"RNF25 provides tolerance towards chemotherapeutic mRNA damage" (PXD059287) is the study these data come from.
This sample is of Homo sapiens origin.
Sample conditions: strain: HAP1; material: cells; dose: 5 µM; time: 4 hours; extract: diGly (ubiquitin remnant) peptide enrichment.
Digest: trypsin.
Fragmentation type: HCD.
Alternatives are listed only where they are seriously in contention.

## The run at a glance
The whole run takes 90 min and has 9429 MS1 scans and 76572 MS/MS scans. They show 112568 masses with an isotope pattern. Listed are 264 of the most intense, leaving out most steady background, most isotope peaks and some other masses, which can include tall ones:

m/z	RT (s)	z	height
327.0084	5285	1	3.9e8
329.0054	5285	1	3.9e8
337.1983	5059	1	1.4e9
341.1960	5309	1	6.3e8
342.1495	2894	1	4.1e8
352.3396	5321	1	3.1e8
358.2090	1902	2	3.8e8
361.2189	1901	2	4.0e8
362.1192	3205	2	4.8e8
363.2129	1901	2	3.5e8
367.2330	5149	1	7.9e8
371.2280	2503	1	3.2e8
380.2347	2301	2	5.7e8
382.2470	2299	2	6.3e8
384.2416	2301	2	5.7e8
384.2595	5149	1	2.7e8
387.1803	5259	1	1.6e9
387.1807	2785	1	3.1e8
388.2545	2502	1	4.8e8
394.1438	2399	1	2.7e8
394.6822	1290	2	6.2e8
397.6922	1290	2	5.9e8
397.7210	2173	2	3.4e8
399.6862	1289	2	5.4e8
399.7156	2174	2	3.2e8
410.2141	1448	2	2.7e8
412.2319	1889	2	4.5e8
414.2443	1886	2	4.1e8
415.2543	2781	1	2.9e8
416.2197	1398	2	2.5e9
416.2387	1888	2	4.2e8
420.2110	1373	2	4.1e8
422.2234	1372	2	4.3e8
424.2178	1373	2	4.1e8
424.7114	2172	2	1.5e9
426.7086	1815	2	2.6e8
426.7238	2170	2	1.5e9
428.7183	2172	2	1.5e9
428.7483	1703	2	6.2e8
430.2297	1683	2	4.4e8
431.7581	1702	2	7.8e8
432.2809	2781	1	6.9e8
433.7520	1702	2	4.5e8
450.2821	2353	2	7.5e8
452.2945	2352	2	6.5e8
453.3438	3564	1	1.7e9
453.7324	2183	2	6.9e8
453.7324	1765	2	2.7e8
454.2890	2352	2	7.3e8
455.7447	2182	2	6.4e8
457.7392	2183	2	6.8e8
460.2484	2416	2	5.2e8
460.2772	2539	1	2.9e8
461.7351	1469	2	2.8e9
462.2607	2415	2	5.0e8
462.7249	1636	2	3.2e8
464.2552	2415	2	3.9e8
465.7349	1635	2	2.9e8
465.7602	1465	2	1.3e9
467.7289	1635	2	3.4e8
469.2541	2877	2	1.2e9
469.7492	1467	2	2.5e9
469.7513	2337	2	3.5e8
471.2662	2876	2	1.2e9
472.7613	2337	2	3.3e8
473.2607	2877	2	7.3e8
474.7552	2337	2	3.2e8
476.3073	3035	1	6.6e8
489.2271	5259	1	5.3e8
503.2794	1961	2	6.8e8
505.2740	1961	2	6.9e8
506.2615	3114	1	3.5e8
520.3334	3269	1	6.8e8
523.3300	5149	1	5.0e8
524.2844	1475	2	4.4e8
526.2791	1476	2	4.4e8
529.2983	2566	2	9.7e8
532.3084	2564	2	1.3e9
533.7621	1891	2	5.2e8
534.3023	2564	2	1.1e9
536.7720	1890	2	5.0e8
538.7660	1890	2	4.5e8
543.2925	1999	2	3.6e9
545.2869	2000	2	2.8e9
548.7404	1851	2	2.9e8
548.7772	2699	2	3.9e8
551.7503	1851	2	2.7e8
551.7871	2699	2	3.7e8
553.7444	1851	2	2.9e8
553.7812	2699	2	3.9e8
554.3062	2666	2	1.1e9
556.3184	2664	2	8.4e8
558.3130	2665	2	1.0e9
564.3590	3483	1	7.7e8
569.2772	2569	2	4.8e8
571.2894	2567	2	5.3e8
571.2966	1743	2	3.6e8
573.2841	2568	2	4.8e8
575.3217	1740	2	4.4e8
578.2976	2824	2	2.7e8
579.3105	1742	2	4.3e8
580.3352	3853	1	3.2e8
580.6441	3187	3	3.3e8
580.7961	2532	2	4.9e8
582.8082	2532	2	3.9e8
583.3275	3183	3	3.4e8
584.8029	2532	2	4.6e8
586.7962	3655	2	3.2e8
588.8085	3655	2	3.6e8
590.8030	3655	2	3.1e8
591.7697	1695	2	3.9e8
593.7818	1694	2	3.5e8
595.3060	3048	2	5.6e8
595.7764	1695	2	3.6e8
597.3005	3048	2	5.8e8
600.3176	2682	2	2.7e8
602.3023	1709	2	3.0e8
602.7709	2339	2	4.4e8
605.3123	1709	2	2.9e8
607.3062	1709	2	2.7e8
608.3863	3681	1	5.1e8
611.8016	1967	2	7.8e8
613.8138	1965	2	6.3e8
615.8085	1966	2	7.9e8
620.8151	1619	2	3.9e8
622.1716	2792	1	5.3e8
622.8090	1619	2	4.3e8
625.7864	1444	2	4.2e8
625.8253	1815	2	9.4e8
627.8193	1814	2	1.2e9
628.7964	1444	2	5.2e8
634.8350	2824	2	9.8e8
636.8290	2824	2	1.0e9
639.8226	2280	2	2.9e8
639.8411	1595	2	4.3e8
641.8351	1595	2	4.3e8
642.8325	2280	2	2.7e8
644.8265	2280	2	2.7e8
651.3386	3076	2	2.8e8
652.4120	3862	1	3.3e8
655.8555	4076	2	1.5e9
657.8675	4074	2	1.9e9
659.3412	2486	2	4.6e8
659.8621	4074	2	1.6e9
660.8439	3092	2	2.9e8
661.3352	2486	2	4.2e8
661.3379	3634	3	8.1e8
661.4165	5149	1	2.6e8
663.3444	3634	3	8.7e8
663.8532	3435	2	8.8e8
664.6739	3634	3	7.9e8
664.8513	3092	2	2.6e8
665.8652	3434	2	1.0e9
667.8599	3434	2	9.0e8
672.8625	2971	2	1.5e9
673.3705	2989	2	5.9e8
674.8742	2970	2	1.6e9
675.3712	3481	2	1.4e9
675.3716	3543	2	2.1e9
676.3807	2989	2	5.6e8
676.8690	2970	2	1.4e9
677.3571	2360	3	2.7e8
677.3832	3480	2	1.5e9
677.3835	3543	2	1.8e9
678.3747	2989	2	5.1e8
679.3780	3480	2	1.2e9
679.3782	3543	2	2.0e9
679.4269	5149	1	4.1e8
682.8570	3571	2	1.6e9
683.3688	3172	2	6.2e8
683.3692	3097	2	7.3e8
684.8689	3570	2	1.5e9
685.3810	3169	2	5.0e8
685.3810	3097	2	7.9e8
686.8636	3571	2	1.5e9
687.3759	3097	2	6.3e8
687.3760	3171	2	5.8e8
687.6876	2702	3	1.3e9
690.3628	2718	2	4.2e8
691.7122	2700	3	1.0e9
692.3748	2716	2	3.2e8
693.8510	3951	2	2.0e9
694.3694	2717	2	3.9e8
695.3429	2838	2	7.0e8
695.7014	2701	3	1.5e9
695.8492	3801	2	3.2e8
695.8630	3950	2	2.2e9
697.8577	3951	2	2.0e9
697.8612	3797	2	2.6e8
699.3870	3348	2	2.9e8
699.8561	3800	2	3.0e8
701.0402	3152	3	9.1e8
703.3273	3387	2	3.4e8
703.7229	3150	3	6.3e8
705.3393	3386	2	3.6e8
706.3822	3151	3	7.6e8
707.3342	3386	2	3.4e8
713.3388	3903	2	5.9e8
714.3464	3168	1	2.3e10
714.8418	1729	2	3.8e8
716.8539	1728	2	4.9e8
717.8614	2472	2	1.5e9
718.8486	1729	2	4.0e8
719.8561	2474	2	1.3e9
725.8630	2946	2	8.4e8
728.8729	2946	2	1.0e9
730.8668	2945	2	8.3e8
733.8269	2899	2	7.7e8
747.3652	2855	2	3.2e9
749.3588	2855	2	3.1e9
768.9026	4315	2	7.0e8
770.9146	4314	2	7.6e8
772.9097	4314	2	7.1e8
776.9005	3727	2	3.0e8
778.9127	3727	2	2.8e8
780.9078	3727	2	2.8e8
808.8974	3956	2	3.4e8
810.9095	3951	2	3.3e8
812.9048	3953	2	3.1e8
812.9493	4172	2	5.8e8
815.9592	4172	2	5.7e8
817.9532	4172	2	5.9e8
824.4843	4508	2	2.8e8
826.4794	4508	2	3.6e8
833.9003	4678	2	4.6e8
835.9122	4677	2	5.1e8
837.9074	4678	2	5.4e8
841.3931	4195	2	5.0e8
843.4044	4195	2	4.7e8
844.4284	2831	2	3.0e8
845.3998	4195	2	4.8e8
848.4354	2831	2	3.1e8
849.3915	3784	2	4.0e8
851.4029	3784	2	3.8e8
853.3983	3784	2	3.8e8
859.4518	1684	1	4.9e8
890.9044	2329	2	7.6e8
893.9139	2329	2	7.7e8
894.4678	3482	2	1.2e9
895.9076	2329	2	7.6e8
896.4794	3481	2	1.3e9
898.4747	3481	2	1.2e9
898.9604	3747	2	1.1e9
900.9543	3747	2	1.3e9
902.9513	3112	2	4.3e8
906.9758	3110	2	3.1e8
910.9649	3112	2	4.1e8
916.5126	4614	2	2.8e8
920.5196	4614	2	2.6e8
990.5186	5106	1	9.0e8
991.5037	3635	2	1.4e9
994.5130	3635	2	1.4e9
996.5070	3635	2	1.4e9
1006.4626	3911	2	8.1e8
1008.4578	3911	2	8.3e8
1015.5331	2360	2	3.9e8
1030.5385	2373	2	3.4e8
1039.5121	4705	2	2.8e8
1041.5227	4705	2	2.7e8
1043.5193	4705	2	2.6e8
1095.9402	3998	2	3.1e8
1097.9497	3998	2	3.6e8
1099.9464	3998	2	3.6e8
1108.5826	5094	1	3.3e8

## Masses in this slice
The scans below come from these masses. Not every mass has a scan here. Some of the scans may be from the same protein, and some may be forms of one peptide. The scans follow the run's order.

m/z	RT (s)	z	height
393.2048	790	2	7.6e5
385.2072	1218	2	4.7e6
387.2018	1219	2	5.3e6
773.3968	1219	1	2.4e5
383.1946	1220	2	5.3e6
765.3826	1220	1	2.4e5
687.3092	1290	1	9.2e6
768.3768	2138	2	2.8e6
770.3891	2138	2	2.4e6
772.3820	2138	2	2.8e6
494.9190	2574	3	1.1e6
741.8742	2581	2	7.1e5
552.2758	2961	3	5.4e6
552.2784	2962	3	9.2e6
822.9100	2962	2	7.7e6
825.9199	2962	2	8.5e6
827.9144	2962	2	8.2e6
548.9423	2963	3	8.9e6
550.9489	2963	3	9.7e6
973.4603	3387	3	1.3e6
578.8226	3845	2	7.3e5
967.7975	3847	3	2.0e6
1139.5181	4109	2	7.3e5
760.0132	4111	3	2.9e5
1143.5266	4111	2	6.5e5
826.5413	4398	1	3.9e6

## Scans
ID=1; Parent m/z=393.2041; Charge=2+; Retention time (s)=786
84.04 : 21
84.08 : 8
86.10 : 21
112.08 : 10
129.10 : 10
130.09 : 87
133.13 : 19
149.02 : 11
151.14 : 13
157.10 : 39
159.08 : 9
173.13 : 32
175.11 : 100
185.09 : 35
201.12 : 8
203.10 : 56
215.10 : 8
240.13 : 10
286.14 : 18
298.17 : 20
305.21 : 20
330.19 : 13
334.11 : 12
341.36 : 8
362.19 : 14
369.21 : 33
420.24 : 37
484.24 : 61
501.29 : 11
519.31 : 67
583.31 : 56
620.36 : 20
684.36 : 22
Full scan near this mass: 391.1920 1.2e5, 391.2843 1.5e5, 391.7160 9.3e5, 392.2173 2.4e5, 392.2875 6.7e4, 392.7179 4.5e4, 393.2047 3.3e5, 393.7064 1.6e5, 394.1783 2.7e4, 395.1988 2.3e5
Call: TTVDAM[Oxidation]K[Label:2H(4)]
Conf.: 99%
Fragment annotation: 133.13 (y1-H2O), 151.14 (y1), 173.13 (internal-TV-CO), 175.11 (a2), 185.09 (b2-H2O), 201.12 (internal-TV), 203.10 (b2), 215.10 (internal-VD), 286.14 (internal-VDA), 298.17 (y2), 305.21 (y3-CH4SO), 334.11 (internal-DAM[Oxidation]), 369.21 (y3), 420.24 (y4-CH4SO), 484.24 (y4), 519.31 (y5-CH4SO), 583.31 (y5), 620.36 (y6-CH4SO), 684.36 (y6)

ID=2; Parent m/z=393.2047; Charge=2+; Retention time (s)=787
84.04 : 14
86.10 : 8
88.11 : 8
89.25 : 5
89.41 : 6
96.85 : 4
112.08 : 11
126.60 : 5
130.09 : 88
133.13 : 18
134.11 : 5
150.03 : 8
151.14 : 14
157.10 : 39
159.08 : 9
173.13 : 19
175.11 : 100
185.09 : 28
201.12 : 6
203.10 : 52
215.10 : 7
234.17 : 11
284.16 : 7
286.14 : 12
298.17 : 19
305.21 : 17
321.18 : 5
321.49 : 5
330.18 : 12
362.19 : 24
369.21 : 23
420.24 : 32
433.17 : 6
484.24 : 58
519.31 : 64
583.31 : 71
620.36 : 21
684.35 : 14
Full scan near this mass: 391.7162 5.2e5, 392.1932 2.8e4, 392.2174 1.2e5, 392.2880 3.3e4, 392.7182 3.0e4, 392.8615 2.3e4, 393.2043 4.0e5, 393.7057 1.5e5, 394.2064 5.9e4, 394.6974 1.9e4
Same precursor as scan 1 and at about the same time. Recurring here: that scan's b2, y1, y2, y3, y4, y5 and y6.
Call: TTVDAM[Oxidation]K[Label:2H(4)]
Conf.: 99%
Fragment annotation: 133.13 (y1-H2O), 134.11 (y1-NH3), 151.14 (y1), 173.13 (internal-TV-CO), 175.11 (a2), 185.09 (b2-H2O), 201.12 (internal-TV), 203.10 (b2), 215.10 (internal-VD), 234.17 (y2-CH4SO), 284.16 (b3-H2O), 286.14 (internal-VDA), 298.17 (y2), 305.21 (y3-CH4SO), 369.21 (y3), 420.24 (y4-CH4SO), 433.17 (internal-VDAM[Oxidation]), 484.24 (y4), 519.31 (y5-CH4SO), 583.31 (y5), 620.36 (y6-CH4SO), 684.35 (y6)

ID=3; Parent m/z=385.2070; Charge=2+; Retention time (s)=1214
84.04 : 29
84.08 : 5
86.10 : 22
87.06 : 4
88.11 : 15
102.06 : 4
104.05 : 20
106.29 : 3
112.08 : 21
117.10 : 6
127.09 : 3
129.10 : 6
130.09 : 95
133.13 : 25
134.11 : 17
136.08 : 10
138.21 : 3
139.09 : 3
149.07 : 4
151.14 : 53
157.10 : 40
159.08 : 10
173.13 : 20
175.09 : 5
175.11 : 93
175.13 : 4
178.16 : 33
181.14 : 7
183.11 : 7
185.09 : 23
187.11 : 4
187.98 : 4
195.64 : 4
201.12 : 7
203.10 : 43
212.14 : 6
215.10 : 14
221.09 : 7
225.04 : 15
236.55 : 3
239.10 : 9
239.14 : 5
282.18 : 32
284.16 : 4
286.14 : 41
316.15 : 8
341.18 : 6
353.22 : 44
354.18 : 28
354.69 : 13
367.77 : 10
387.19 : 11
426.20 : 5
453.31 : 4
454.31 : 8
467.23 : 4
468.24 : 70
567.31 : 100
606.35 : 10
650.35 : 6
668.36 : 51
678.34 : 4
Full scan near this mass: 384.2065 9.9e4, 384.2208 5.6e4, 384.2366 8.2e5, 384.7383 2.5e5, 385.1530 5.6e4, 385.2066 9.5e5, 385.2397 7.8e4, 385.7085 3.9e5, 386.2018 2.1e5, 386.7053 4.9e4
Against scan 1, the neutral mass is about 15.99 Da lighter. The peaks in common include that scan's b2 and y1. Moved by the same mass: scan 1's y2 to 282.18, y3 to 353.22, y4 to 468.24, y5 to 567.31, y6 to 668.36.
Call: TTVDAMK[Label:2H(4)]
Conf.: 99%
Fragment annotation: 104.05 (imm. M), 133.13 (y1-H2O), 134.11 (y1-NH3), 151.14 (y1), 173.13 (internal-TV-CO), 175.11 (a2), 183.11 (internal-TV-H2O), 185.09 (b2-H2O), 187.11 (internal-VD-CO), 201.12 (internal-TV), 203.10 (b2), 215.10 (internal-VD), 282.18 (y2), 284.16 (y5^2), 286.14 (internal-VDA), 316.15 (internal-TVD), 353.22 (y3), 387.19 (internal-TVDA), 468.24 (y4), 567.31 (y5), 650.35 (y6-H2O), 668.36 (y6)

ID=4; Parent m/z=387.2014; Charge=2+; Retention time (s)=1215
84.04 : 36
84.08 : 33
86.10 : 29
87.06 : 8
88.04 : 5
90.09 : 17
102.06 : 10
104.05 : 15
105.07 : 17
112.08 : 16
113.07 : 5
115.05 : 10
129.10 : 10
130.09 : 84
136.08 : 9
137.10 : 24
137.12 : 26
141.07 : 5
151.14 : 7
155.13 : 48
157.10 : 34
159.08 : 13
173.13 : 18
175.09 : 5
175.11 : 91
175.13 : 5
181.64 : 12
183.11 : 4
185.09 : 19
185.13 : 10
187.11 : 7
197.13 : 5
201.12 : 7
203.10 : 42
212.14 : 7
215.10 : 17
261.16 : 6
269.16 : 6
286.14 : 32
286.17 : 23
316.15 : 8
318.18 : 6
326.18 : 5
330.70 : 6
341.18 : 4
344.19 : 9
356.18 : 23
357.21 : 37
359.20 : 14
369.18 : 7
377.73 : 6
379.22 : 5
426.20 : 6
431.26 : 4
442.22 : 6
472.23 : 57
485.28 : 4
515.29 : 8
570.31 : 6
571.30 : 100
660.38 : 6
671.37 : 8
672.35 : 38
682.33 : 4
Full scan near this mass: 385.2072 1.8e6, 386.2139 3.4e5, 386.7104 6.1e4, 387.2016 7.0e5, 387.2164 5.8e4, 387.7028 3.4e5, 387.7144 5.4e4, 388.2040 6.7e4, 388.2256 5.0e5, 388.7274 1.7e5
Relative to scan 3, this peptide measures about 3.99 Da heavier. The peaks in common include scan 3's b2. Moved by the same mass: that scan's y1 to 155.13, y2 to 286.17, y3 to 357.21, y4 to 472.23, y5 to 571.30.
Call: TTVDAMK[Label:13C(6)15N(2)]
Conf.: 99%
Fragment annotation: 88.04 (imm. D), 104.05 (imm. M), 137.12 (y1-H2O), 155.13 (y1), 173.13 (internal-TV-CO), 175.11 (a2), 183.11 (internal-TV-H2O), 185.09 (b2-H2O), 187.11 (internal-VD-CO), 201.12 (internal-TV), 203.10 (b2), 215.10 (internal-VD), 286.14 (internal-VDA), 286.17 (y2), 316.15 (internal-TVD), 357.21 (y3), 472.23 (y4), 571.30 (y5), 672.35 (y6)

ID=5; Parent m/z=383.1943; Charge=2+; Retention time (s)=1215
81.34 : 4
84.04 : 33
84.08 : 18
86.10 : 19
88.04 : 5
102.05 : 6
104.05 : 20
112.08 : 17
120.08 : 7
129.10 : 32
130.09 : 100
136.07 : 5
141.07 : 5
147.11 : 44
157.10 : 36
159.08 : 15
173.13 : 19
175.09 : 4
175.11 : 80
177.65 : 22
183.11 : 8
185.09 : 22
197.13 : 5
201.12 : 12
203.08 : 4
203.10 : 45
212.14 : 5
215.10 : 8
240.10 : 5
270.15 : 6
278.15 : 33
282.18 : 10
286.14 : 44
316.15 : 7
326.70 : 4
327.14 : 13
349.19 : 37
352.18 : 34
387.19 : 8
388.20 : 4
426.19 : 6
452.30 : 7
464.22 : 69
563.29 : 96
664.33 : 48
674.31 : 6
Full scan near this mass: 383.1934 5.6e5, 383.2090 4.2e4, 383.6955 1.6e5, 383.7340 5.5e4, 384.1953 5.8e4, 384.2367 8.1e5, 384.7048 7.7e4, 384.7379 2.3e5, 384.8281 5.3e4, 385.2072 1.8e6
Compared with scan 3, this peptide measures about 4.03 Da lighter. Recurring here: that scan's b2. Moved by the same mass: scan 3's y1 to 147.11, y2 to 278.15, y3 to 349.19, y4 to 464.22, y5 to 563.29.
Call: TTVDAMK
Conf.: 99%
Fragment annotation: 84.08 (imm. K-NH3), 88.04 (imm. D), 104.05 (imm. M), 129.10 (y1-H2O), 130.09 (y1-NH3), 147.11 (y1), 173.13 (internal-TV-CO), 175.09 (internal-AM-CO), 175.11 (a2), 183.11 (internal-TV-H2O), 185.09 (b2-H2O), 201.12 (internal-TV), 203.08 (internal-AM), 203.10 (b2), 215.10 (internal-VD), 278.15 (y2), 286.14 (internal-VDA), 316.15 (internal-TVD), 349.19 (y3), 387.19 (internal-TVDA), 464.22 (y4), 563.29 (y5), 664.33 (y6)

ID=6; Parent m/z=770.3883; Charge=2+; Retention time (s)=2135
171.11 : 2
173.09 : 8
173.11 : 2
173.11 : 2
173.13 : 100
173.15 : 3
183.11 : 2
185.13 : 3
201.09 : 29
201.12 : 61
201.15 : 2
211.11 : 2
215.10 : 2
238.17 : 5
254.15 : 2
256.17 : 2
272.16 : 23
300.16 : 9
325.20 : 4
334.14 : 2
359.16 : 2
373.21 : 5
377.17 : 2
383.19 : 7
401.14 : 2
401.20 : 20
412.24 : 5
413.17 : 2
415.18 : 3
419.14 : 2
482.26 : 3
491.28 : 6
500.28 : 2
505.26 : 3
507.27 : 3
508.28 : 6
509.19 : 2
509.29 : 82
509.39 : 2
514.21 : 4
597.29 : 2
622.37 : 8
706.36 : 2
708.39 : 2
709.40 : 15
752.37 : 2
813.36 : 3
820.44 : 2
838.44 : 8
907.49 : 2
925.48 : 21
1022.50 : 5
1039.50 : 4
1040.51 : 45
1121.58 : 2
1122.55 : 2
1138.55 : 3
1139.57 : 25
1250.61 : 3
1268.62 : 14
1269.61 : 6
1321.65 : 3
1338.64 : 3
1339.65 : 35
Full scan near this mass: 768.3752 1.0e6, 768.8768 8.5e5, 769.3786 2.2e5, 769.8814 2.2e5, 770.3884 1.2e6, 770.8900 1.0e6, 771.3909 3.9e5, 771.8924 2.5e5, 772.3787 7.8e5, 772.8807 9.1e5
Call: TVAEVDSESLPSSSK[Label:2H(4)]
Conf.: 99%
Fragment annotation: 171.11 (internal-VA), 173.09 (internal-AE-CO), 173.13 (a2), 183.11 (b2-H2O), 201.09 (internal-AE), 201.12 (b2), 215.10 (internal-VD), 238.17 (y2), 254.15 (b3-H2O), 272.16 (b3), 300.16 (internal-VAE), 325.20 (y3), 359.16 (internal-PSSS), 373.21 (a4), 383.19 (b4-H2O), 401.20 (b4), 412.24 (y4), 415.18 (internal-AEVD), 419.14 (internal-DSES), 482.26 (b5-H2O), 491.28 (y5-H2O), 500.28 (b5), 509.29 (y5), 597.29 (b6-H2O), 622.37 (y6), 709.40 (y7), 813.36 (b8-H2O), 820.44 (y8-H2O), 838.44 (y8), 925.48 (y9), 1022.50 (y10-H2O), 1040.51 (y10), 1122.55 (y11-NH3), 1139.57 (y11), 1250.61 (y12-H2O), 1268.62 (y12), 1321.65 (y13-H2O), 1339.65 (y13)

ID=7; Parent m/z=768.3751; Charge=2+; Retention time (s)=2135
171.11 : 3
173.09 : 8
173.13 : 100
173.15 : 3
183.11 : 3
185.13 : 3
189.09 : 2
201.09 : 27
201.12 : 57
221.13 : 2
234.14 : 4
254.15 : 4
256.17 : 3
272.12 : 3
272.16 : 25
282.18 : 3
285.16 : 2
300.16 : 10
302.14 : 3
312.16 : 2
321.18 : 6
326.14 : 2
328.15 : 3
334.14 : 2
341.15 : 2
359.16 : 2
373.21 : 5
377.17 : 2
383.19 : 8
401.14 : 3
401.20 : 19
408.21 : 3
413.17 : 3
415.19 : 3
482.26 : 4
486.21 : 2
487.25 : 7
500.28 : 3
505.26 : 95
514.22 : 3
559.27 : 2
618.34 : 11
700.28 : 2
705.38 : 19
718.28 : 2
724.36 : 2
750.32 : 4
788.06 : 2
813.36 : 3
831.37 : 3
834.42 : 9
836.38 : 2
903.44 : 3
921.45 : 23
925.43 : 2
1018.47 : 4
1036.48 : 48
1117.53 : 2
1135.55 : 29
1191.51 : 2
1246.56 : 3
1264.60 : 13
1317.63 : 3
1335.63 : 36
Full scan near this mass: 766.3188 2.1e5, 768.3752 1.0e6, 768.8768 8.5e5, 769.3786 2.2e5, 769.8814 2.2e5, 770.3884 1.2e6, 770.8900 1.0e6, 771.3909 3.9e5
Against scan 6, the neutral mass is about 4.03 Da lighter. The peaks in common include scan 6's b2, b3, b4 and b5. Moved by the same mass: that scan's y2 to 234.14, y3 to 321.18, y4 to 408.21, y5 to 505.26, y6 to 618.34.
Call: TVAEVDSESLPSSSK
Conf.: 99%
Fragment annotation: 171.11 (internal-VA), 173.09 (internal-AE-CO), 173.13 (a2), 183.11 (b2-H2O), 201.09 (internal-AE), 201.12 (b2), 234.14 (y2), 254.15 (b3-H2O), 272.12 (internal-PSS), 272.16 (b3), 300.16 (internal-VAE), 302.14 (internal-VDS), 321.18 (y3), 359.16 (internal-PSSS), 373.21 (a4), 383.19 (b4-H2O), 401.20 (b4), 408.21 (y4), 482.26 (b5-H2O), 487.25 (y5-H2O), 500.28 (b5), 505.26 (y5), 559.27 (y11-H2O^2), 618.34 (y6), 705.38 (y7), 813.36 (b8-H2O), 831.37 (b8), 834.42 (y8), 903.44 (y9-H2O), 921.45 (y9), 1018.47 (y10-H2O), 1036.48 (y10), 1117.53 (y11-H2O), 1135.55 (y11), 1264.60 (y12), 1317.63 (y13-H2O), 1335.63 (y13)

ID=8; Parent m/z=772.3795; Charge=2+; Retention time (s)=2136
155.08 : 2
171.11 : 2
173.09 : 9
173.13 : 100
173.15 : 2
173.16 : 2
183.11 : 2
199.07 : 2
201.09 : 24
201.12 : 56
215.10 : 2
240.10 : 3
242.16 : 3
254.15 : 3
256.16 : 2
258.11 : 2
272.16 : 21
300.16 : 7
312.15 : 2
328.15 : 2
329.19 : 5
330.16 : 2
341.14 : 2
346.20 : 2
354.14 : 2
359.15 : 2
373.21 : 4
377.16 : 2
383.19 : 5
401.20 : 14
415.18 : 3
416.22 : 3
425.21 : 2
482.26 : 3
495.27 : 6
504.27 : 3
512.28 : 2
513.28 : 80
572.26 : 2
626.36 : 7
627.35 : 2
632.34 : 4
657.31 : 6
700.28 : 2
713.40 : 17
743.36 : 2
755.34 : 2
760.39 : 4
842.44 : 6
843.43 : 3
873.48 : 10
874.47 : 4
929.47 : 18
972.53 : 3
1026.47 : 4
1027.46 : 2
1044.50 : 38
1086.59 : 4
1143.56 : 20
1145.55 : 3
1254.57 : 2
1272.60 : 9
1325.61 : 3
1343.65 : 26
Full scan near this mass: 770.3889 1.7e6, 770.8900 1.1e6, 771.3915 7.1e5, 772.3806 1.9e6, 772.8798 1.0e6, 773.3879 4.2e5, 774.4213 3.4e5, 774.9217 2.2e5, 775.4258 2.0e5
Compared with scan 7, the neutral mass is about 8.01 Da heavier. The peaks in common include scan 7's b2, b3 and b4. Moved by the same mass: scan 7's y2 to 242.16, y3 to 329.19, y4 to 416.22, y5 to 513.28, y6 to 626.36.
Call: TVAEVDSESLPSSSK[Label:13C(6)15N(2)]
Conf.: 99%
Fragment annotation: 171.11 (internal-VA), 173.09 (internal-AE-CO), 173.13 (a2), 183.11 (b2-H2O), 201.09 (internal-AE), 201.12 (b2), 215.10 (internal-VD), 242.16 (y2), 254.15 (b3-H2O), 272.16 (b3), 300.16 (internal-VAE), 329.19 (y3), 359.15 (internal-PSSS), 373.21 (a4), 383.19 (b4-H2O), 401.20 (b4), 416.22 (y4), 482.26 (b5-H2O), 495.27 (y5-H2O), 513.28 (y5), 626.36 (y6), 713.40 (y7), 842.44 (y8), 929.47 (y9), 1027.46 (y10-NH3), 1044.50 (y10), 1143.56 (y11), 1272.60 (y12), 1343.65 (y13)

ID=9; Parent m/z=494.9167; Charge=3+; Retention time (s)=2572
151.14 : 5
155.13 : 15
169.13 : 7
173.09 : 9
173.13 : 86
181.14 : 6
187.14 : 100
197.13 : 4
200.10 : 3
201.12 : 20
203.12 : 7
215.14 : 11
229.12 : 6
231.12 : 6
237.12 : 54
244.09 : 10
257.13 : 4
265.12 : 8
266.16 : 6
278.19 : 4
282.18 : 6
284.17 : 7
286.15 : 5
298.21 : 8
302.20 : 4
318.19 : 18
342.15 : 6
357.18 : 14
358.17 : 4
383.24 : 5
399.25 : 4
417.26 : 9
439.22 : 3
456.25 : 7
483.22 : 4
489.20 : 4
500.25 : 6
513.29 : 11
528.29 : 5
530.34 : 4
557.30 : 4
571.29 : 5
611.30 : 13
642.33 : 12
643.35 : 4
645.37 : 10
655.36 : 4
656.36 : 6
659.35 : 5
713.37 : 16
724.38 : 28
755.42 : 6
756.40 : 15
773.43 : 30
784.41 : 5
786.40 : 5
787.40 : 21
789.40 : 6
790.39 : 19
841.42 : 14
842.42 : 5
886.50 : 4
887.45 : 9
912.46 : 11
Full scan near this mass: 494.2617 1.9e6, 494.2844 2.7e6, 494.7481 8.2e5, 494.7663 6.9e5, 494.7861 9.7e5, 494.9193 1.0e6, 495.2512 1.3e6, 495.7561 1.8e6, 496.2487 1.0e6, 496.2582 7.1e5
Call: TAAANAAAGAAENAFR[Label:13C(6)]
Conf.: 99%
Fragment annotation: 173.09 (b2), 181.14 (y1), 399.25 (y3), 483.22 (b6-NH3), 500.25 (b6), 513.29 (y4), 571.29 (b7), 611.30 (y13-H2O^2), 642.33 (b8), 713.37 (y6), 784.41 (y7), 841.42 (b11), 912.46 (y9)

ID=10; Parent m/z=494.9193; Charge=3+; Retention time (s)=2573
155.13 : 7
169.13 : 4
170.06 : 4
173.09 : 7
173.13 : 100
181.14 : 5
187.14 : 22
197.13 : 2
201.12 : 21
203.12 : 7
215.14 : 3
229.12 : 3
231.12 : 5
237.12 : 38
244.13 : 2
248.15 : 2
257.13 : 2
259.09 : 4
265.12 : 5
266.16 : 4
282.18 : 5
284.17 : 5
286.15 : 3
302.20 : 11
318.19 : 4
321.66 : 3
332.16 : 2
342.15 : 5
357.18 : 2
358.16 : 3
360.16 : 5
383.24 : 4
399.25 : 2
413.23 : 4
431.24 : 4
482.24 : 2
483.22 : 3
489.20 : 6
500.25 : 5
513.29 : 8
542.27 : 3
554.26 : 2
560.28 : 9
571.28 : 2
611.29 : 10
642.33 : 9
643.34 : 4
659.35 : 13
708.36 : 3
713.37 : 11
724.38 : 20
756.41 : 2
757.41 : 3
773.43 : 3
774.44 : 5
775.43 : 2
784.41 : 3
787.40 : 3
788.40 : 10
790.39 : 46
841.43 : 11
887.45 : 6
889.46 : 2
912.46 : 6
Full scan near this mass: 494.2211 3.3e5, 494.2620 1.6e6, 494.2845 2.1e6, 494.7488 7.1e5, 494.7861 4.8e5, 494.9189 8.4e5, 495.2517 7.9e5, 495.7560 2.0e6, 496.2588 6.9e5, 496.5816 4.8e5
Same precursor as scan 9 and at about the same time. Shared peaks include that scan's b8, b11, y1, y3, y4, y6, y7 and y9.
Call: TAAANAAAGAAENAFR[Label:13C(6)]
Conf.: 99%
Fragment annotation: 173.09 (b2), 181.14 (y1), 244.13 (b3), 321.66 (y5^2), 399.25 (y3), 482.24 (b6-H2O), 483.22 (b6-NH3), 500.25 (b6), 513.29 (y4), 554.26 (b7-NH3), 571.28 (b7), 642.33 (b8), 713.37 (y6), 784.41 (y7), 841.43 (b11), 912.46 (y9)

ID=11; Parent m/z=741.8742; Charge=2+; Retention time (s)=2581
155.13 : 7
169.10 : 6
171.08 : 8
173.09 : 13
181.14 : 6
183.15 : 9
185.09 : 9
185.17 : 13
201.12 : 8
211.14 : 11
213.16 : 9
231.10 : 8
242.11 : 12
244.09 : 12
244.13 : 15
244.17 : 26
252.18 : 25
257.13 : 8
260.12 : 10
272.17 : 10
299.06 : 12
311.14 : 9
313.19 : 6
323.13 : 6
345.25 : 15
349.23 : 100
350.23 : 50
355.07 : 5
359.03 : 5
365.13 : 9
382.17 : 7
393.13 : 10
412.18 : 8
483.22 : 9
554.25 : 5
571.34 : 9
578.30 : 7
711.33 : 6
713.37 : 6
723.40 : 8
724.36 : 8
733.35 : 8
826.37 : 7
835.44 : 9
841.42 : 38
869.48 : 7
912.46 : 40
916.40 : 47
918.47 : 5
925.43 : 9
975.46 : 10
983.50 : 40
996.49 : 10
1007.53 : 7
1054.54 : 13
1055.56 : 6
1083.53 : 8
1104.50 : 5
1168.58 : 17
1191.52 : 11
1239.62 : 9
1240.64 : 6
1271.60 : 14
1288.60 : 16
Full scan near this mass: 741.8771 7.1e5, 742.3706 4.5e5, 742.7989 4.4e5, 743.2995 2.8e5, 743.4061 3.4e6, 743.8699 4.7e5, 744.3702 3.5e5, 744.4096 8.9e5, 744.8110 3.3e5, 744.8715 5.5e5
Same neutral mass as scan 10, at another charge and at about the same time. Shared peaks include scan 10's b2, b3, b11, y1, y6 and y9.
Call: TAAANAAAGAAENAFR[Label:13C(6)]
Conf.: 99%
Fragment annotation: 173.09 (b2), 181.14 (y1), 244.13 (b3), 257.13 (internal-AAN), 412.18 (b5-NH3), 483.22 (b6-NH3), 554.25 (b7-NH3), 713.37 (y6), 841.42 (b11), 912.46 (y9), 983.50 (y10), 1054.54 (y11), 1168.58 (y12), 1239.62 (y13)

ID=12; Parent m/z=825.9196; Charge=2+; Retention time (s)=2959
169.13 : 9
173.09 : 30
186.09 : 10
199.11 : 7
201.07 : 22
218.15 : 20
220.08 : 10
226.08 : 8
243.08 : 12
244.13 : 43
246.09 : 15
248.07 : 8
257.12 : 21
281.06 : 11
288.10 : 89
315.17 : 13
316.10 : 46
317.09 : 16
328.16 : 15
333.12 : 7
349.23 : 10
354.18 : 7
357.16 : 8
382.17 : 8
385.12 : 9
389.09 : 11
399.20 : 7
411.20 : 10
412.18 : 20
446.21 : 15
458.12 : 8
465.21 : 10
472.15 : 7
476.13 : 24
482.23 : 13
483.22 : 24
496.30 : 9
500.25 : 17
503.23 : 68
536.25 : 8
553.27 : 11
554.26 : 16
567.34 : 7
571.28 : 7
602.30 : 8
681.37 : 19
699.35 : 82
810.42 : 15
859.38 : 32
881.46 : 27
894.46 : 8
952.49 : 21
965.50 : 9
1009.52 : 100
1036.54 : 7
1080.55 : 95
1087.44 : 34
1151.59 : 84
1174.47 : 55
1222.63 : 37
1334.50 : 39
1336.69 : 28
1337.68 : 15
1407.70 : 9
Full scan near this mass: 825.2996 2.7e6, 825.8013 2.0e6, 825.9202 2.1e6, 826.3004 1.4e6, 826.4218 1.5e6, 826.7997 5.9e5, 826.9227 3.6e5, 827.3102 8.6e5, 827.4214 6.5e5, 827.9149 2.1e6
Against scan 10, this peptide measures about 168.09 Da heavier. The peaks in common include that scan's b2, b3, b6 and b7. Shifted by that mass: that scan's y1 to 349.23 (y3 here), y3 to 567.34 (y5 here), y4 to 681.37 (y6 here), y6 to 881.46 (y8 here), y7 to 952.49 (y9 here).
Call: TAAANAAAGAAENAFR[Label:13C(6)]AP
Conf.: 99%
Fragment annotation: 173.09 (b2), 186.09 (internal-AN), 244.13 (b3), 257.12 (internal-AAN), 315.17 (b4), 328.16 (internal-AAAN), 349.23 (y3), 411.20 (b5-H2O), 412.18 (b5-NH3), 483.22 (b6-NH3), 500.25 (b6), 554.26 (b7-NH3), 567.34 (y5), 571.28 (b7), 681.37 (y6), 810.42 (y7), 881.46 (y8), 952.49 (y9), 1009.52 (y10), 1080.55 (y11), 1151.59 (y12), 1222.63 (y13), 1407.70 (y15)

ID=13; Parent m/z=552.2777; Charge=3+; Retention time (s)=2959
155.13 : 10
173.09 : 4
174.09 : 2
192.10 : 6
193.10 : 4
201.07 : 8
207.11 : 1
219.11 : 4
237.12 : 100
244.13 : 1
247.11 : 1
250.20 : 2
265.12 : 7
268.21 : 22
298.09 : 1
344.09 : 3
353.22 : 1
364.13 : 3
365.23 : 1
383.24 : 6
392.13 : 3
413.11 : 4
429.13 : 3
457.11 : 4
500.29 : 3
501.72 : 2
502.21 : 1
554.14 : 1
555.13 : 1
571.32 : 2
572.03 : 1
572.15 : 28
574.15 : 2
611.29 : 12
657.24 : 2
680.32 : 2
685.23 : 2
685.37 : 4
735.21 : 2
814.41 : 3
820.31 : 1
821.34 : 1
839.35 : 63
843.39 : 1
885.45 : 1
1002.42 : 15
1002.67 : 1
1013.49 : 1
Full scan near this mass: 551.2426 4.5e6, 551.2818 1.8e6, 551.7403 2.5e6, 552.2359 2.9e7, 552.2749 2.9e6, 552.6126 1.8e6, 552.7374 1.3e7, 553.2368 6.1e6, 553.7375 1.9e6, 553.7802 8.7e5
Against scan 12, this peptide measures about 3.99 Da heavier. Recurring here: scan 12's b2 and b3. Moved by the same mass: scan 12's y3 to 353.22, y5 to 571.32, y6 to 685.37, y7 to 814.41, y8 to 885.45.
Call: TAAANAAAGAAENAFR[Label:13C(6)15N(4)]AP
Conf.: 90%
Fragment annotation: 173.09 (b2), 244.13 (b3), 353.22 (y3), 500.29 (y4), 571.32 (y5), 685.37 (y6), 814.41 (y7), 885.45 (y8), 1013.49 (y10)

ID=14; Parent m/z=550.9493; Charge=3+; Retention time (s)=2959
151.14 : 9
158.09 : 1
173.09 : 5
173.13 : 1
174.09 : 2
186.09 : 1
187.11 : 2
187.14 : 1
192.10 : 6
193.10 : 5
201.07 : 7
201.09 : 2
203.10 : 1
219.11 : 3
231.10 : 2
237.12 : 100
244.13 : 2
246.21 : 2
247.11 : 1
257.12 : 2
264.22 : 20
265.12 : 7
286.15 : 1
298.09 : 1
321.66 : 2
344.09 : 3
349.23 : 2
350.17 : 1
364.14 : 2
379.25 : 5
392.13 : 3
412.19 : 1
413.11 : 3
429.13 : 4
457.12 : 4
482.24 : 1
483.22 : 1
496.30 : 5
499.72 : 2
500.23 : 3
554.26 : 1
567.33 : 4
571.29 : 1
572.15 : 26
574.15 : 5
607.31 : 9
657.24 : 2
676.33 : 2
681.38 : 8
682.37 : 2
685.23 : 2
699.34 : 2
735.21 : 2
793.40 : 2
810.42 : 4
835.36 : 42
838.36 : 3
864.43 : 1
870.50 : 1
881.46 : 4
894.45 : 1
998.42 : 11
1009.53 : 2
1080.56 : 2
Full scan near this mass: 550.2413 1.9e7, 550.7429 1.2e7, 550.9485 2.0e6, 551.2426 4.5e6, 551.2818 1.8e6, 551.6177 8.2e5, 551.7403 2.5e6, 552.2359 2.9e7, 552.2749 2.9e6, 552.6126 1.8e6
Same neutral mass as scan 12, at another charge and at about the same time. Recurring here: that scan's b3, b7, y3, y5, y6, y7, y8 and y11.
Call: TAAANAAAGAAENAFR[Label:13C(6)]AP
Conf.: 90%
Fragment annotation: 173.09 (b2), 187.11 (y2), 244.13 (b3), 349.23 (y3), 412.19 (b5-NH3), 482.24 (b6-H2O), 483.22 (b6-NH3), 496.30 (y4), 554.26 (b7-NH3), 567.33 (y5), 571.29 (b7), 681.38 (y6), 699.34 (b9), 793.40 (y7-NH3), 810.42 (y7), 864.43 (y8-NH3), 881.46 (y8), 1080.56 (y11)

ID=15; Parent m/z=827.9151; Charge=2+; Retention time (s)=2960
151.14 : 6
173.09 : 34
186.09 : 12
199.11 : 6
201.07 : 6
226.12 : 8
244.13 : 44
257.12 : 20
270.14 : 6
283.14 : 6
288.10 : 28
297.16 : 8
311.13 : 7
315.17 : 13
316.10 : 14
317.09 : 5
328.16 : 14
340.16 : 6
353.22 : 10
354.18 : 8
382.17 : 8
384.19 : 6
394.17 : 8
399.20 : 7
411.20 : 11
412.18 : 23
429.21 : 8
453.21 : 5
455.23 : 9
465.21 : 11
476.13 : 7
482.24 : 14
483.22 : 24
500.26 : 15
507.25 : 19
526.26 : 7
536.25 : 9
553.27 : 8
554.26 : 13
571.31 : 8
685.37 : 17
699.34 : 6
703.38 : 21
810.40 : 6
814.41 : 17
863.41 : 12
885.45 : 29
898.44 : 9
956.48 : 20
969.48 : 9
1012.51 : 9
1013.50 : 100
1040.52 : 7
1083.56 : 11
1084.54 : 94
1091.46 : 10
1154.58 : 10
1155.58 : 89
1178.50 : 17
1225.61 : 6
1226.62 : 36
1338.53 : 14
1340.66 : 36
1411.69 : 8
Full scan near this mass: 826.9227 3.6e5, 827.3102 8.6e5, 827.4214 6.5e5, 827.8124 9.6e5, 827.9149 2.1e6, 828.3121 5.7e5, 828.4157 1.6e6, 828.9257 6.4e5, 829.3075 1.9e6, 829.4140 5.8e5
The same neutral mass as scan 13, at another charge and at about the same time. Shared peaks include that scan's b2, b3, y3, y6, y7, y8 and y10.
Call: TAAANAAAGAAENAFR[Label:13C(6)15N(4)]AP
Conf.: 99%
Fragment annotation: 173.09 (b2), 186.09 (internal-AN), 226.12 (b3-H2O), 244.13 (b3), 257.12 (internal-AAN), 297.16 (b4-H2O), 315.17 (b4), 328.16 (internal-AAAN), 353.22 (y3), 411.20 (b5-H2O), 412.18 (b5-NH3), 429.21 (b5), 482.24 (b6-H2O), 483.22 (b6-NH3), 507.25 (y10^2), 553.27 (b7-H2O), 554.26 (b7-NH3), 685.37 (y6), 699.34 (b9), 814.41 (y7), 885.45 (y8), 956.48 (y9), 1013.50 (y10), 1084.54 (y11), 1155.58 (y12), 1226.62 (y13), 1340.66 (y14), 1411.69 (y15)

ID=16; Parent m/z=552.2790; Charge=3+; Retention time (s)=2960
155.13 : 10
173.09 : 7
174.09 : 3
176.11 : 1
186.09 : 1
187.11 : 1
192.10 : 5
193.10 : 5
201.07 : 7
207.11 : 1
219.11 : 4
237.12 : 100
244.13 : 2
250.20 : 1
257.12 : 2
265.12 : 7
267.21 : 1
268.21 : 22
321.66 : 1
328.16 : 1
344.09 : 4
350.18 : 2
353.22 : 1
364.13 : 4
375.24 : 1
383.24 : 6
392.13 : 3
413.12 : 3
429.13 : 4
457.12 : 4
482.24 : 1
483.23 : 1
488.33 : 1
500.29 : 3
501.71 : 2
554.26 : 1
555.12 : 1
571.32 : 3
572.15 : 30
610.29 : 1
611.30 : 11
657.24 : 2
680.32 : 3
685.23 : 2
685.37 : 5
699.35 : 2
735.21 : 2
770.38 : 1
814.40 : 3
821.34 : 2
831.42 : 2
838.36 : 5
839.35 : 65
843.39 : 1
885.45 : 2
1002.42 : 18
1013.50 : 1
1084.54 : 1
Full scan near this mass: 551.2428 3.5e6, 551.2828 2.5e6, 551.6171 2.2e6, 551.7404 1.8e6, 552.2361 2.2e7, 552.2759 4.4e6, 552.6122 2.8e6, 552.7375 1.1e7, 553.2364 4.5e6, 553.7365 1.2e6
Same neutral mass as scan 15, in a different charge state and at about the same time. Recurring here: scan 15's b3, b9, y3, y6, y7, y8, y10 and y11.
Call: TAAANAAAGAAENAFR[Label:13C(6)15N(4)]AP
Conf.: 90%
Fragment annotation: 173.09 (b2), 187.11 (y2), 244.13 (b3), 353.22 (y3), 482.24 (b6-H2O), 483.23 (b6-NH3), 500.29 (y4), 554.26 (b7-NH3), 685.37 (y6), 699.35 (b9), 770.38 (b10), 814.40 (y7), 885.45 (y8), 1013.50 (y10), 1084.54 (y11)

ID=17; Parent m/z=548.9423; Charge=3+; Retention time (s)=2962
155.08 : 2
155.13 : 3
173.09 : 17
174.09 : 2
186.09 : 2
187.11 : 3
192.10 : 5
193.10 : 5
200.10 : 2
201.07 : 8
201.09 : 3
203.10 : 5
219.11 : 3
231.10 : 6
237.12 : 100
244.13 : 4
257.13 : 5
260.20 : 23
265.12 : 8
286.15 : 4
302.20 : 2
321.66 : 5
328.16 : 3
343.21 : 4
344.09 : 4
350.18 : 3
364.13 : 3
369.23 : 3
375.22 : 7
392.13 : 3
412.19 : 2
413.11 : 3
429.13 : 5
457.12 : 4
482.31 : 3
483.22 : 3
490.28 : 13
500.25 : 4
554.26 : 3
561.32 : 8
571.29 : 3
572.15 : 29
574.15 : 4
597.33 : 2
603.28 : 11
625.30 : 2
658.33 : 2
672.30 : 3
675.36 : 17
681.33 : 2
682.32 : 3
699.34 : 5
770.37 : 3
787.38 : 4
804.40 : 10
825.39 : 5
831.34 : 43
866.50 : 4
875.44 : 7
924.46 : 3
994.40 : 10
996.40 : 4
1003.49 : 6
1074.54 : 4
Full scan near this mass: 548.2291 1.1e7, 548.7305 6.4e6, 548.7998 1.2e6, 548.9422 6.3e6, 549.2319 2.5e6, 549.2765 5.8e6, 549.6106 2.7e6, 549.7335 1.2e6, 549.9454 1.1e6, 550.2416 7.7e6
Compared with scan 12, the neutral mass is about 6.02 Da lighter. The peaks in common include scan 12's b2, b3, b6 and b7. Shifted by that mass: scan 12's y3 to 343.21, y5 to 561.32, y6 to 675.36, y7 to 804.40, y8 to 875.44.
Call: TAAANAAAGAAENAFRAP
Conf.: 99%
Fragment annotation: 155.08 (b2-H2O), 173.09 (b2), 187.11 (y2), 200.10 (internal-AAG), 244.13 (b3), 257.13 (internal-AAN), 328.16 (internal-AAAN), 343.21 (y3), 412.19 (b5-NH3), 483.22 (b6-NH3), 490.28 (y4), 500.25 (b6), 554.26 (b7-NH3), 561.32 (y5), 571.29 (b7), 625.30 (b8-NH3), 658.33 (y6-NH3), 675.36 (y6), 681.33 (b9-H2O), 682.32 (b9-NH3), 699.34 (b9), 787.38 (y7-NH3), 804.40 (y7), 875.44 (y8), 1003.49 (y10), 1074.54 (y11)

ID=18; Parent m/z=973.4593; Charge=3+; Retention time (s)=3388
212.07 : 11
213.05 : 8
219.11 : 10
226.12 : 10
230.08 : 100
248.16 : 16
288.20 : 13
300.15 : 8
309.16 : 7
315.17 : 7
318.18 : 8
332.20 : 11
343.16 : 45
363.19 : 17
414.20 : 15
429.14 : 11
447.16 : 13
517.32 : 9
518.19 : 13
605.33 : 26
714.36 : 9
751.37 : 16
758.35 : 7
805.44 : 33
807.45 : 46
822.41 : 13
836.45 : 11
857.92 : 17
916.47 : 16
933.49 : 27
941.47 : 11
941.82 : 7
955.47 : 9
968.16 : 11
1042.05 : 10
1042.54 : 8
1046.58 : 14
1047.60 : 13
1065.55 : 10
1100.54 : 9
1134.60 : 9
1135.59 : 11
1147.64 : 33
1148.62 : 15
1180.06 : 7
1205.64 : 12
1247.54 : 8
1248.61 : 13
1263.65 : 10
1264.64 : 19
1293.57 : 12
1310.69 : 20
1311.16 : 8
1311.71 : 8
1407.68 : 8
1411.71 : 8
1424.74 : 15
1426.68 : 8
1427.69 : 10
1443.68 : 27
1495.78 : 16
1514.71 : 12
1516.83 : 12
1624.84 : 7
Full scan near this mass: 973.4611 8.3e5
Call: DNLAQQSFNM[Oxidation]EQANYTIQSLK[GG]DTK at M+1
Conf.: 65%
Close rivals: DNLAQQSFN[Deamidated]M[Oxidation]EQANYTIQSLK[GG]DTK (20%); anything else (15%)
Fragment annotation (best match): 212.07 (b2-H2O), 213.05 (b2-NH3), 230.08 (b2), 248.16 (y2), 315.17 (a3), 343.16 (b3), 363.19 (y3), 414.20 (b4), 605.33 (y4), 805.44 (y6), 916.47 (y7-NH3), 933.49 (y7), 1046.58 (y8), 1147.64 (y9), 1310.69 (y10), 1424.74 (y11), 1495.78 (y12)

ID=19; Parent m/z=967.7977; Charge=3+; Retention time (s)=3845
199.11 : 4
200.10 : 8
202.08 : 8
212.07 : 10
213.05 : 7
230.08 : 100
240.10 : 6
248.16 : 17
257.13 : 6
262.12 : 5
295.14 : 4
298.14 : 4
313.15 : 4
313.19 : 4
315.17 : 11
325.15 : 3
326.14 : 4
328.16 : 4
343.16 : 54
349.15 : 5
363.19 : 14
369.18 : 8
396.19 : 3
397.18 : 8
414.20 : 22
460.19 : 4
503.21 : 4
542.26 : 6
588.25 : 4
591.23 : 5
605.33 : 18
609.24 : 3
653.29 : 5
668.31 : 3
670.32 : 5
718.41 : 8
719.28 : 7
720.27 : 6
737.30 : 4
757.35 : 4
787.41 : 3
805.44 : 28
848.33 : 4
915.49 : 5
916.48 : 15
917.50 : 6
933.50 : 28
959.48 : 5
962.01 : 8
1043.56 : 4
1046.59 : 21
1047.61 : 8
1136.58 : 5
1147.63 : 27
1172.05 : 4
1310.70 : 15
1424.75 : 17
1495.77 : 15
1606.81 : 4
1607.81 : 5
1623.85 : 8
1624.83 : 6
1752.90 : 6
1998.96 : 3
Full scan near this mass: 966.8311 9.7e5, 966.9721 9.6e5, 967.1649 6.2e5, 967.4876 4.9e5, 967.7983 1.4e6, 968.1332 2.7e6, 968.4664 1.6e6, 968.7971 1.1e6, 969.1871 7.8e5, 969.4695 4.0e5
Call: DNLAQQSFNMEQANYTIQSLK[GG]DTK
Conf.: 99%
Fragment annotation: 200.10 (internal-AQ), 202.08 (a2), 212.07 (b2-H2O), 213.05 (b2-NH3), 230.08 (b2), 248.16 (y2), 257.13 (internal-QQ), 262.12 (internal-FN), 313.19 (internal-LAQ), 315.17 (a3), 325.15 (b3-H2O), 326.14 (b3-NH3), 328.16 (internal-AQQ), 343.16 (b3), 349.15 (internal-SFN), 363.19 (y3), 396.19 (b4-H2O), 397.18 (b4-NH3), 414.20 (b4), 460.19 (internal-MEQA), 542.26 (b5), 605.33 (y4), 653.29 (b6-NH3), 670.32 (b6), 718.41 (y5), 757.35 (b7), 805.44 (y6), 915.49 (y7-H2O), 916.48 (y7-NH3), 933.50 (y7), 1046.59 (y8), 1147.63 (y9), 1172.05 (y19-NH3^2), 1310.70 (y10), 1424.75 (y11), 1495.77 (y12), 1606.81 (y13-NH3), 1607.81 (y13-NH3 iso1), 1623.85 (y13), 1752.90 (y14)

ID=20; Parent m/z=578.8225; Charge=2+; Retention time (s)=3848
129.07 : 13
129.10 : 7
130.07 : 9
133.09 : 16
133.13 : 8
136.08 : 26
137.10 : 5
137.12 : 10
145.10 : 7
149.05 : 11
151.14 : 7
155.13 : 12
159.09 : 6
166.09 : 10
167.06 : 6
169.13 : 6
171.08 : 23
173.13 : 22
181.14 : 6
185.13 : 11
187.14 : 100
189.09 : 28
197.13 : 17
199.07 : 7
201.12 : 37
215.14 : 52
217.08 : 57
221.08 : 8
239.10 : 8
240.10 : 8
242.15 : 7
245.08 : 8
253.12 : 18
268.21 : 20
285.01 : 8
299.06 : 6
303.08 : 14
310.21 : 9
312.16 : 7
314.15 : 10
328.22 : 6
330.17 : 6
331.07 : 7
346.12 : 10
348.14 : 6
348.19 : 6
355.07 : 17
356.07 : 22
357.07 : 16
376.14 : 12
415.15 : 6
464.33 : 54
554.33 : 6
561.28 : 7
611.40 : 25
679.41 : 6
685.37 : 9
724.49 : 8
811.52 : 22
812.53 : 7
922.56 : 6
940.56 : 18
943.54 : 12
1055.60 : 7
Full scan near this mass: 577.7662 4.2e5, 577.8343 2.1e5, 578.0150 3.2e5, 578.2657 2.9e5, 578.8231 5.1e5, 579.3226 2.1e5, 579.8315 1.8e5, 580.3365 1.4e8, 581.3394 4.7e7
Call: TDESLFPVLK[Label:13C(6)15N(2)]
Conf.: 99%
Fragment annotation: 137.12 (y1-H2O), 155.13 (y1), 189.09 (a2), 199.07 (b2-H2O), 217.08 (b2), 268.21 (y2), 310.21 (internal-PVL), 312.16 (internal-ESL-H2O), 330.17 (internal-ESL), 346.12 (b3), 348.19 (internal-SLF), 415.15 (b4-H2O), 464.33 (y4), 611.40 (y5), 724.49 (y6), 811.52 (y7), 922.56 (y8-H2O), 940.56 (y8)

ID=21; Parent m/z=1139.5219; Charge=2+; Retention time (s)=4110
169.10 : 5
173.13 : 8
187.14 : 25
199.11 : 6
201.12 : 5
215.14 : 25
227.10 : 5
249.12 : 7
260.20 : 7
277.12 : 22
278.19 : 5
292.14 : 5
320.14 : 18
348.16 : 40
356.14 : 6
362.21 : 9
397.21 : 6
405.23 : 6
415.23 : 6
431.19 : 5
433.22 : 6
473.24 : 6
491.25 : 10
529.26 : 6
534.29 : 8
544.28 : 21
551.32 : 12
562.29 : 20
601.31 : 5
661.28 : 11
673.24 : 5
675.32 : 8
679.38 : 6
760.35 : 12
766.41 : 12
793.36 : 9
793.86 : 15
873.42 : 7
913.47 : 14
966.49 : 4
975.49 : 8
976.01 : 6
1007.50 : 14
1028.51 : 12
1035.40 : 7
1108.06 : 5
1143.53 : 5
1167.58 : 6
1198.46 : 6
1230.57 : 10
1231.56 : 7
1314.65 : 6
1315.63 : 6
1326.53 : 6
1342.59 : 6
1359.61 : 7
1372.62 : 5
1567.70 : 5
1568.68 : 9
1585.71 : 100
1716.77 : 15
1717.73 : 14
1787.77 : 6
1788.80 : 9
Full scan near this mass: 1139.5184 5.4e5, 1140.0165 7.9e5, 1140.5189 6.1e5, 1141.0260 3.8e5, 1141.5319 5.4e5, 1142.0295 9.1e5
Call: TLFEAMPEESDDFSQYQLK
Conf.: 99%
Fragment annotation: 187.14 (a2), 199.11 (internal-PE-CO), 215.14 (b2), 227.10 (internal-PE), 249.12 (internal-FE-CO), 260.20 (y2), 277.12 (internal-FE), 348.16 (internal-FEA), 356.14 (internal-PEE), 362.21 (b3), 473.24 (b4-H2O), 491.25 (b4), 534.29 (y4-NH3), 544.28 (b5-H2O), 551.32 (y4), 562.29 (b5), 673.24 (internal-PEESDD), 675.32 (b6-H2O), 679.38 (y5), 766.41 (y6), 793.36 (y13^2), 793.86 (y13^2 iso1), 913.47 (y7), 1028.51 (y8), 1143.53 (y9), 1230.57 (y10), 1342.59 (y11-NH3), 1359.61 (y11), 1567.70 (y13-H2O), 1568.68 (y13-NH3), 1585.71 (y13), 1716.77 (y14), 1787.77 (y15)

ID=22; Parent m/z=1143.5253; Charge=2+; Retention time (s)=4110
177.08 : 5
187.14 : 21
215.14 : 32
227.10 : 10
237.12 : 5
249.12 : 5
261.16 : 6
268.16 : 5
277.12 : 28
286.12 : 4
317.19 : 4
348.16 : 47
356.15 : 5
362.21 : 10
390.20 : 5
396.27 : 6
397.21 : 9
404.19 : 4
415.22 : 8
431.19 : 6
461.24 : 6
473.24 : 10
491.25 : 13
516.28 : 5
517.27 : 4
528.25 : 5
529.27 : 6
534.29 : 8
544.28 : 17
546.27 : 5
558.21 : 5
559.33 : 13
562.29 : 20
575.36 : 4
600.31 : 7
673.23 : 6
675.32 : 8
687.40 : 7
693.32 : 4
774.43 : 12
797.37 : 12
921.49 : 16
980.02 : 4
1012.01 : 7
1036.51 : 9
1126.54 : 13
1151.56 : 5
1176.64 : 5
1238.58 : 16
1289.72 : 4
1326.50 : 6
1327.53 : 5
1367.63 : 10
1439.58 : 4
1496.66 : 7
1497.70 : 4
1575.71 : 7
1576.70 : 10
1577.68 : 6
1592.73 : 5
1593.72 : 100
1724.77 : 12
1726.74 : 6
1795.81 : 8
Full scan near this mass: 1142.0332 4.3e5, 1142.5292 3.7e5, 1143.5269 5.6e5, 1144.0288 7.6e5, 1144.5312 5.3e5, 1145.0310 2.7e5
Compared with scan 21, this peptide measures about 8.01 Da heavier. Recurring here: that scan's b2, b3, b4 and b5. Moved by the same mass: scan 21's y4 to 559.33, y5 to 687.40, y6 to 774.43, y7 to 921.49, y8 to 1036.51.
Call: TLFEAMPEESDDFSQYQLK[Label:13C(6)15N(2)]
Conf.: 99%
Fragment annotation: 187.14 (a2), 215.14 (b2), 227.10 (internal-PE), 261.16 (internal-LF), 277.12 (internal-FE), 348.16 (internal-FEA), 356.15 (internal-PEE), 362.21 (b3), 390.20 (internal-LFE), 396.27 (y3), 461.24 (internal-LFEA), 473.24 (b4-H2O), 491.25 (b4), 534.29 (a5), 544.28 (b5-H2O), 558.21 (internal-PEESD), 559.33 (y4), 562.29 (b5), 673.23 (internal-PEESDD), 675.32 (b6-H2O), 687.40 (y5), 693.32 (b6), 774.43 (y6), 797.37 (y13^2), 921.49 (y7), 1036.51 (y8), 1151.56 (y9), 1238.58 (y10), 1367.63 (y11), 1496.66 (y12), 1575.71 (y13-H2O), 1576.70 (y13-NH3), 1593.72 (y13), 1724.77 (y14), 1795.81 (y15)

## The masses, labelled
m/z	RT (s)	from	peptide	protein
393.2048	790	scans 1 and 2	TTVDAM[Oxidation]K[Label:2H(4)]	CHMP5
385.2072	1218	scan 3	TTVDAMK[Label:2H(4)]	CHMP5
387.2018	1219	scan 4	TTVDAMK[Label:13C(6)15N(2)]	CHMP5
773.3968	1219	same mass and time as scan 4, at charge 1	TTVDAMK[Label:13C(6)15N(2)]	CHMP5
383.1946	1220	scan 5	TTVDAMK	CHMP5
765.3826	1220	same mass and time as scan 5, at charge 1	TTVDAMK	CHMP5
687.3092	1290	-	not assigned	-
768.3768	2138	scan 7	TVAEVDSESLPSSSK	ERCC5
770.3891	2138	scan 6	TVAEVDSESLPSSSK[Label:2H(4)]	ERCC5
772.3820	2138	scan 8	TVAEVDSESLPSSSK[Label:13C(6)15N(2)]	ERCC5
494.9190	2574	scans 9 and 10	TAAANAAAGAAENAFR[Label:13C(6)]	SCAMP3
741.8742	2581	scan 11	TAAANAAAGAAENAFR[Label:13C(6)]	SCAMP3
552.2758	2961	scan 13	TAAANAAAGAAENAFR[Label:13C(6)15N(4)]AP	SCAMP3
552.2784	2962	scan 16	TAAANAAAGAAENAFR[Label:13C(6)15N(4)]AP	SCAMP3
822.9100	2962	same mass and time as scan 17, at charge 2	TAAANAAAGAAENAFRAP	SCAMP3
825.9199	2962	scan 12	TAAANAAAGAAENAFR[Label:13C(6)]AP	SCAMP3
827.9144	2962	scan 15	TAAANAAAGAAENAFR[Label:13C(6)15N(4)]AP	SCAMP3
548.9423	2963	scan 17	TAAANAAAGAAENAFRAP	SCAMP3
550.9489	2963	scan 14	TAAANAAAGAAENAFR[Label:13C(6)]AP	SCAMP3
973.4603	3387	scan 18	DNLAQQSFNM[Oxidation]EQANYTIQSLK[GG]DTK at M+1 (uncertain)	CHMP5
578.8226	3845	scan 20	TDESLFPVLK[Label:13C(6)15N(2)]	ERCC5
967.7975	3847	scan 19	DNLAQQSFNMEQANYTIQSLK[GG]DTK	CHMP5
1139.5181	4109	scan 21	TLFEAMPEESDDFSQYQLK	ERCC5
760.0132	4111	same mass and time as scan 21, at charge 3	TLFEAMPEESDDFSQYQLK	ERCC5
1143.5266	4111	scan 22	TLFEAMPEESDDFSQYQLK[Label:13C(6)15N(2)]	ERCC5
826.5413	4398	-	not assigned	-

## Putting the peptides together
- Scans 1, 2, 3, 4, 5, 18 and 19: 2 peptides of Charged multivesicular body protein 5 (CHMP5, Q9NZZ3). These scans cover residues 80-110 of its 219 residues.
- Scans 6, 7, 8, 20, 21 and 22: 3 peptides of DNA excision repair protein ERCC-5 (ERCC5, P28715). These scans cover residues 217-235, 299-313 and 973-982 of its 1186 residues.
- Scans 9, 10, 11, 12, 13, 14, 15, 16 and 17: 2 peptides of Secretory carrier-associated membrane protein 3 (SCAMP3, O14828). These scans cover residues 330-347 of its 347 residues.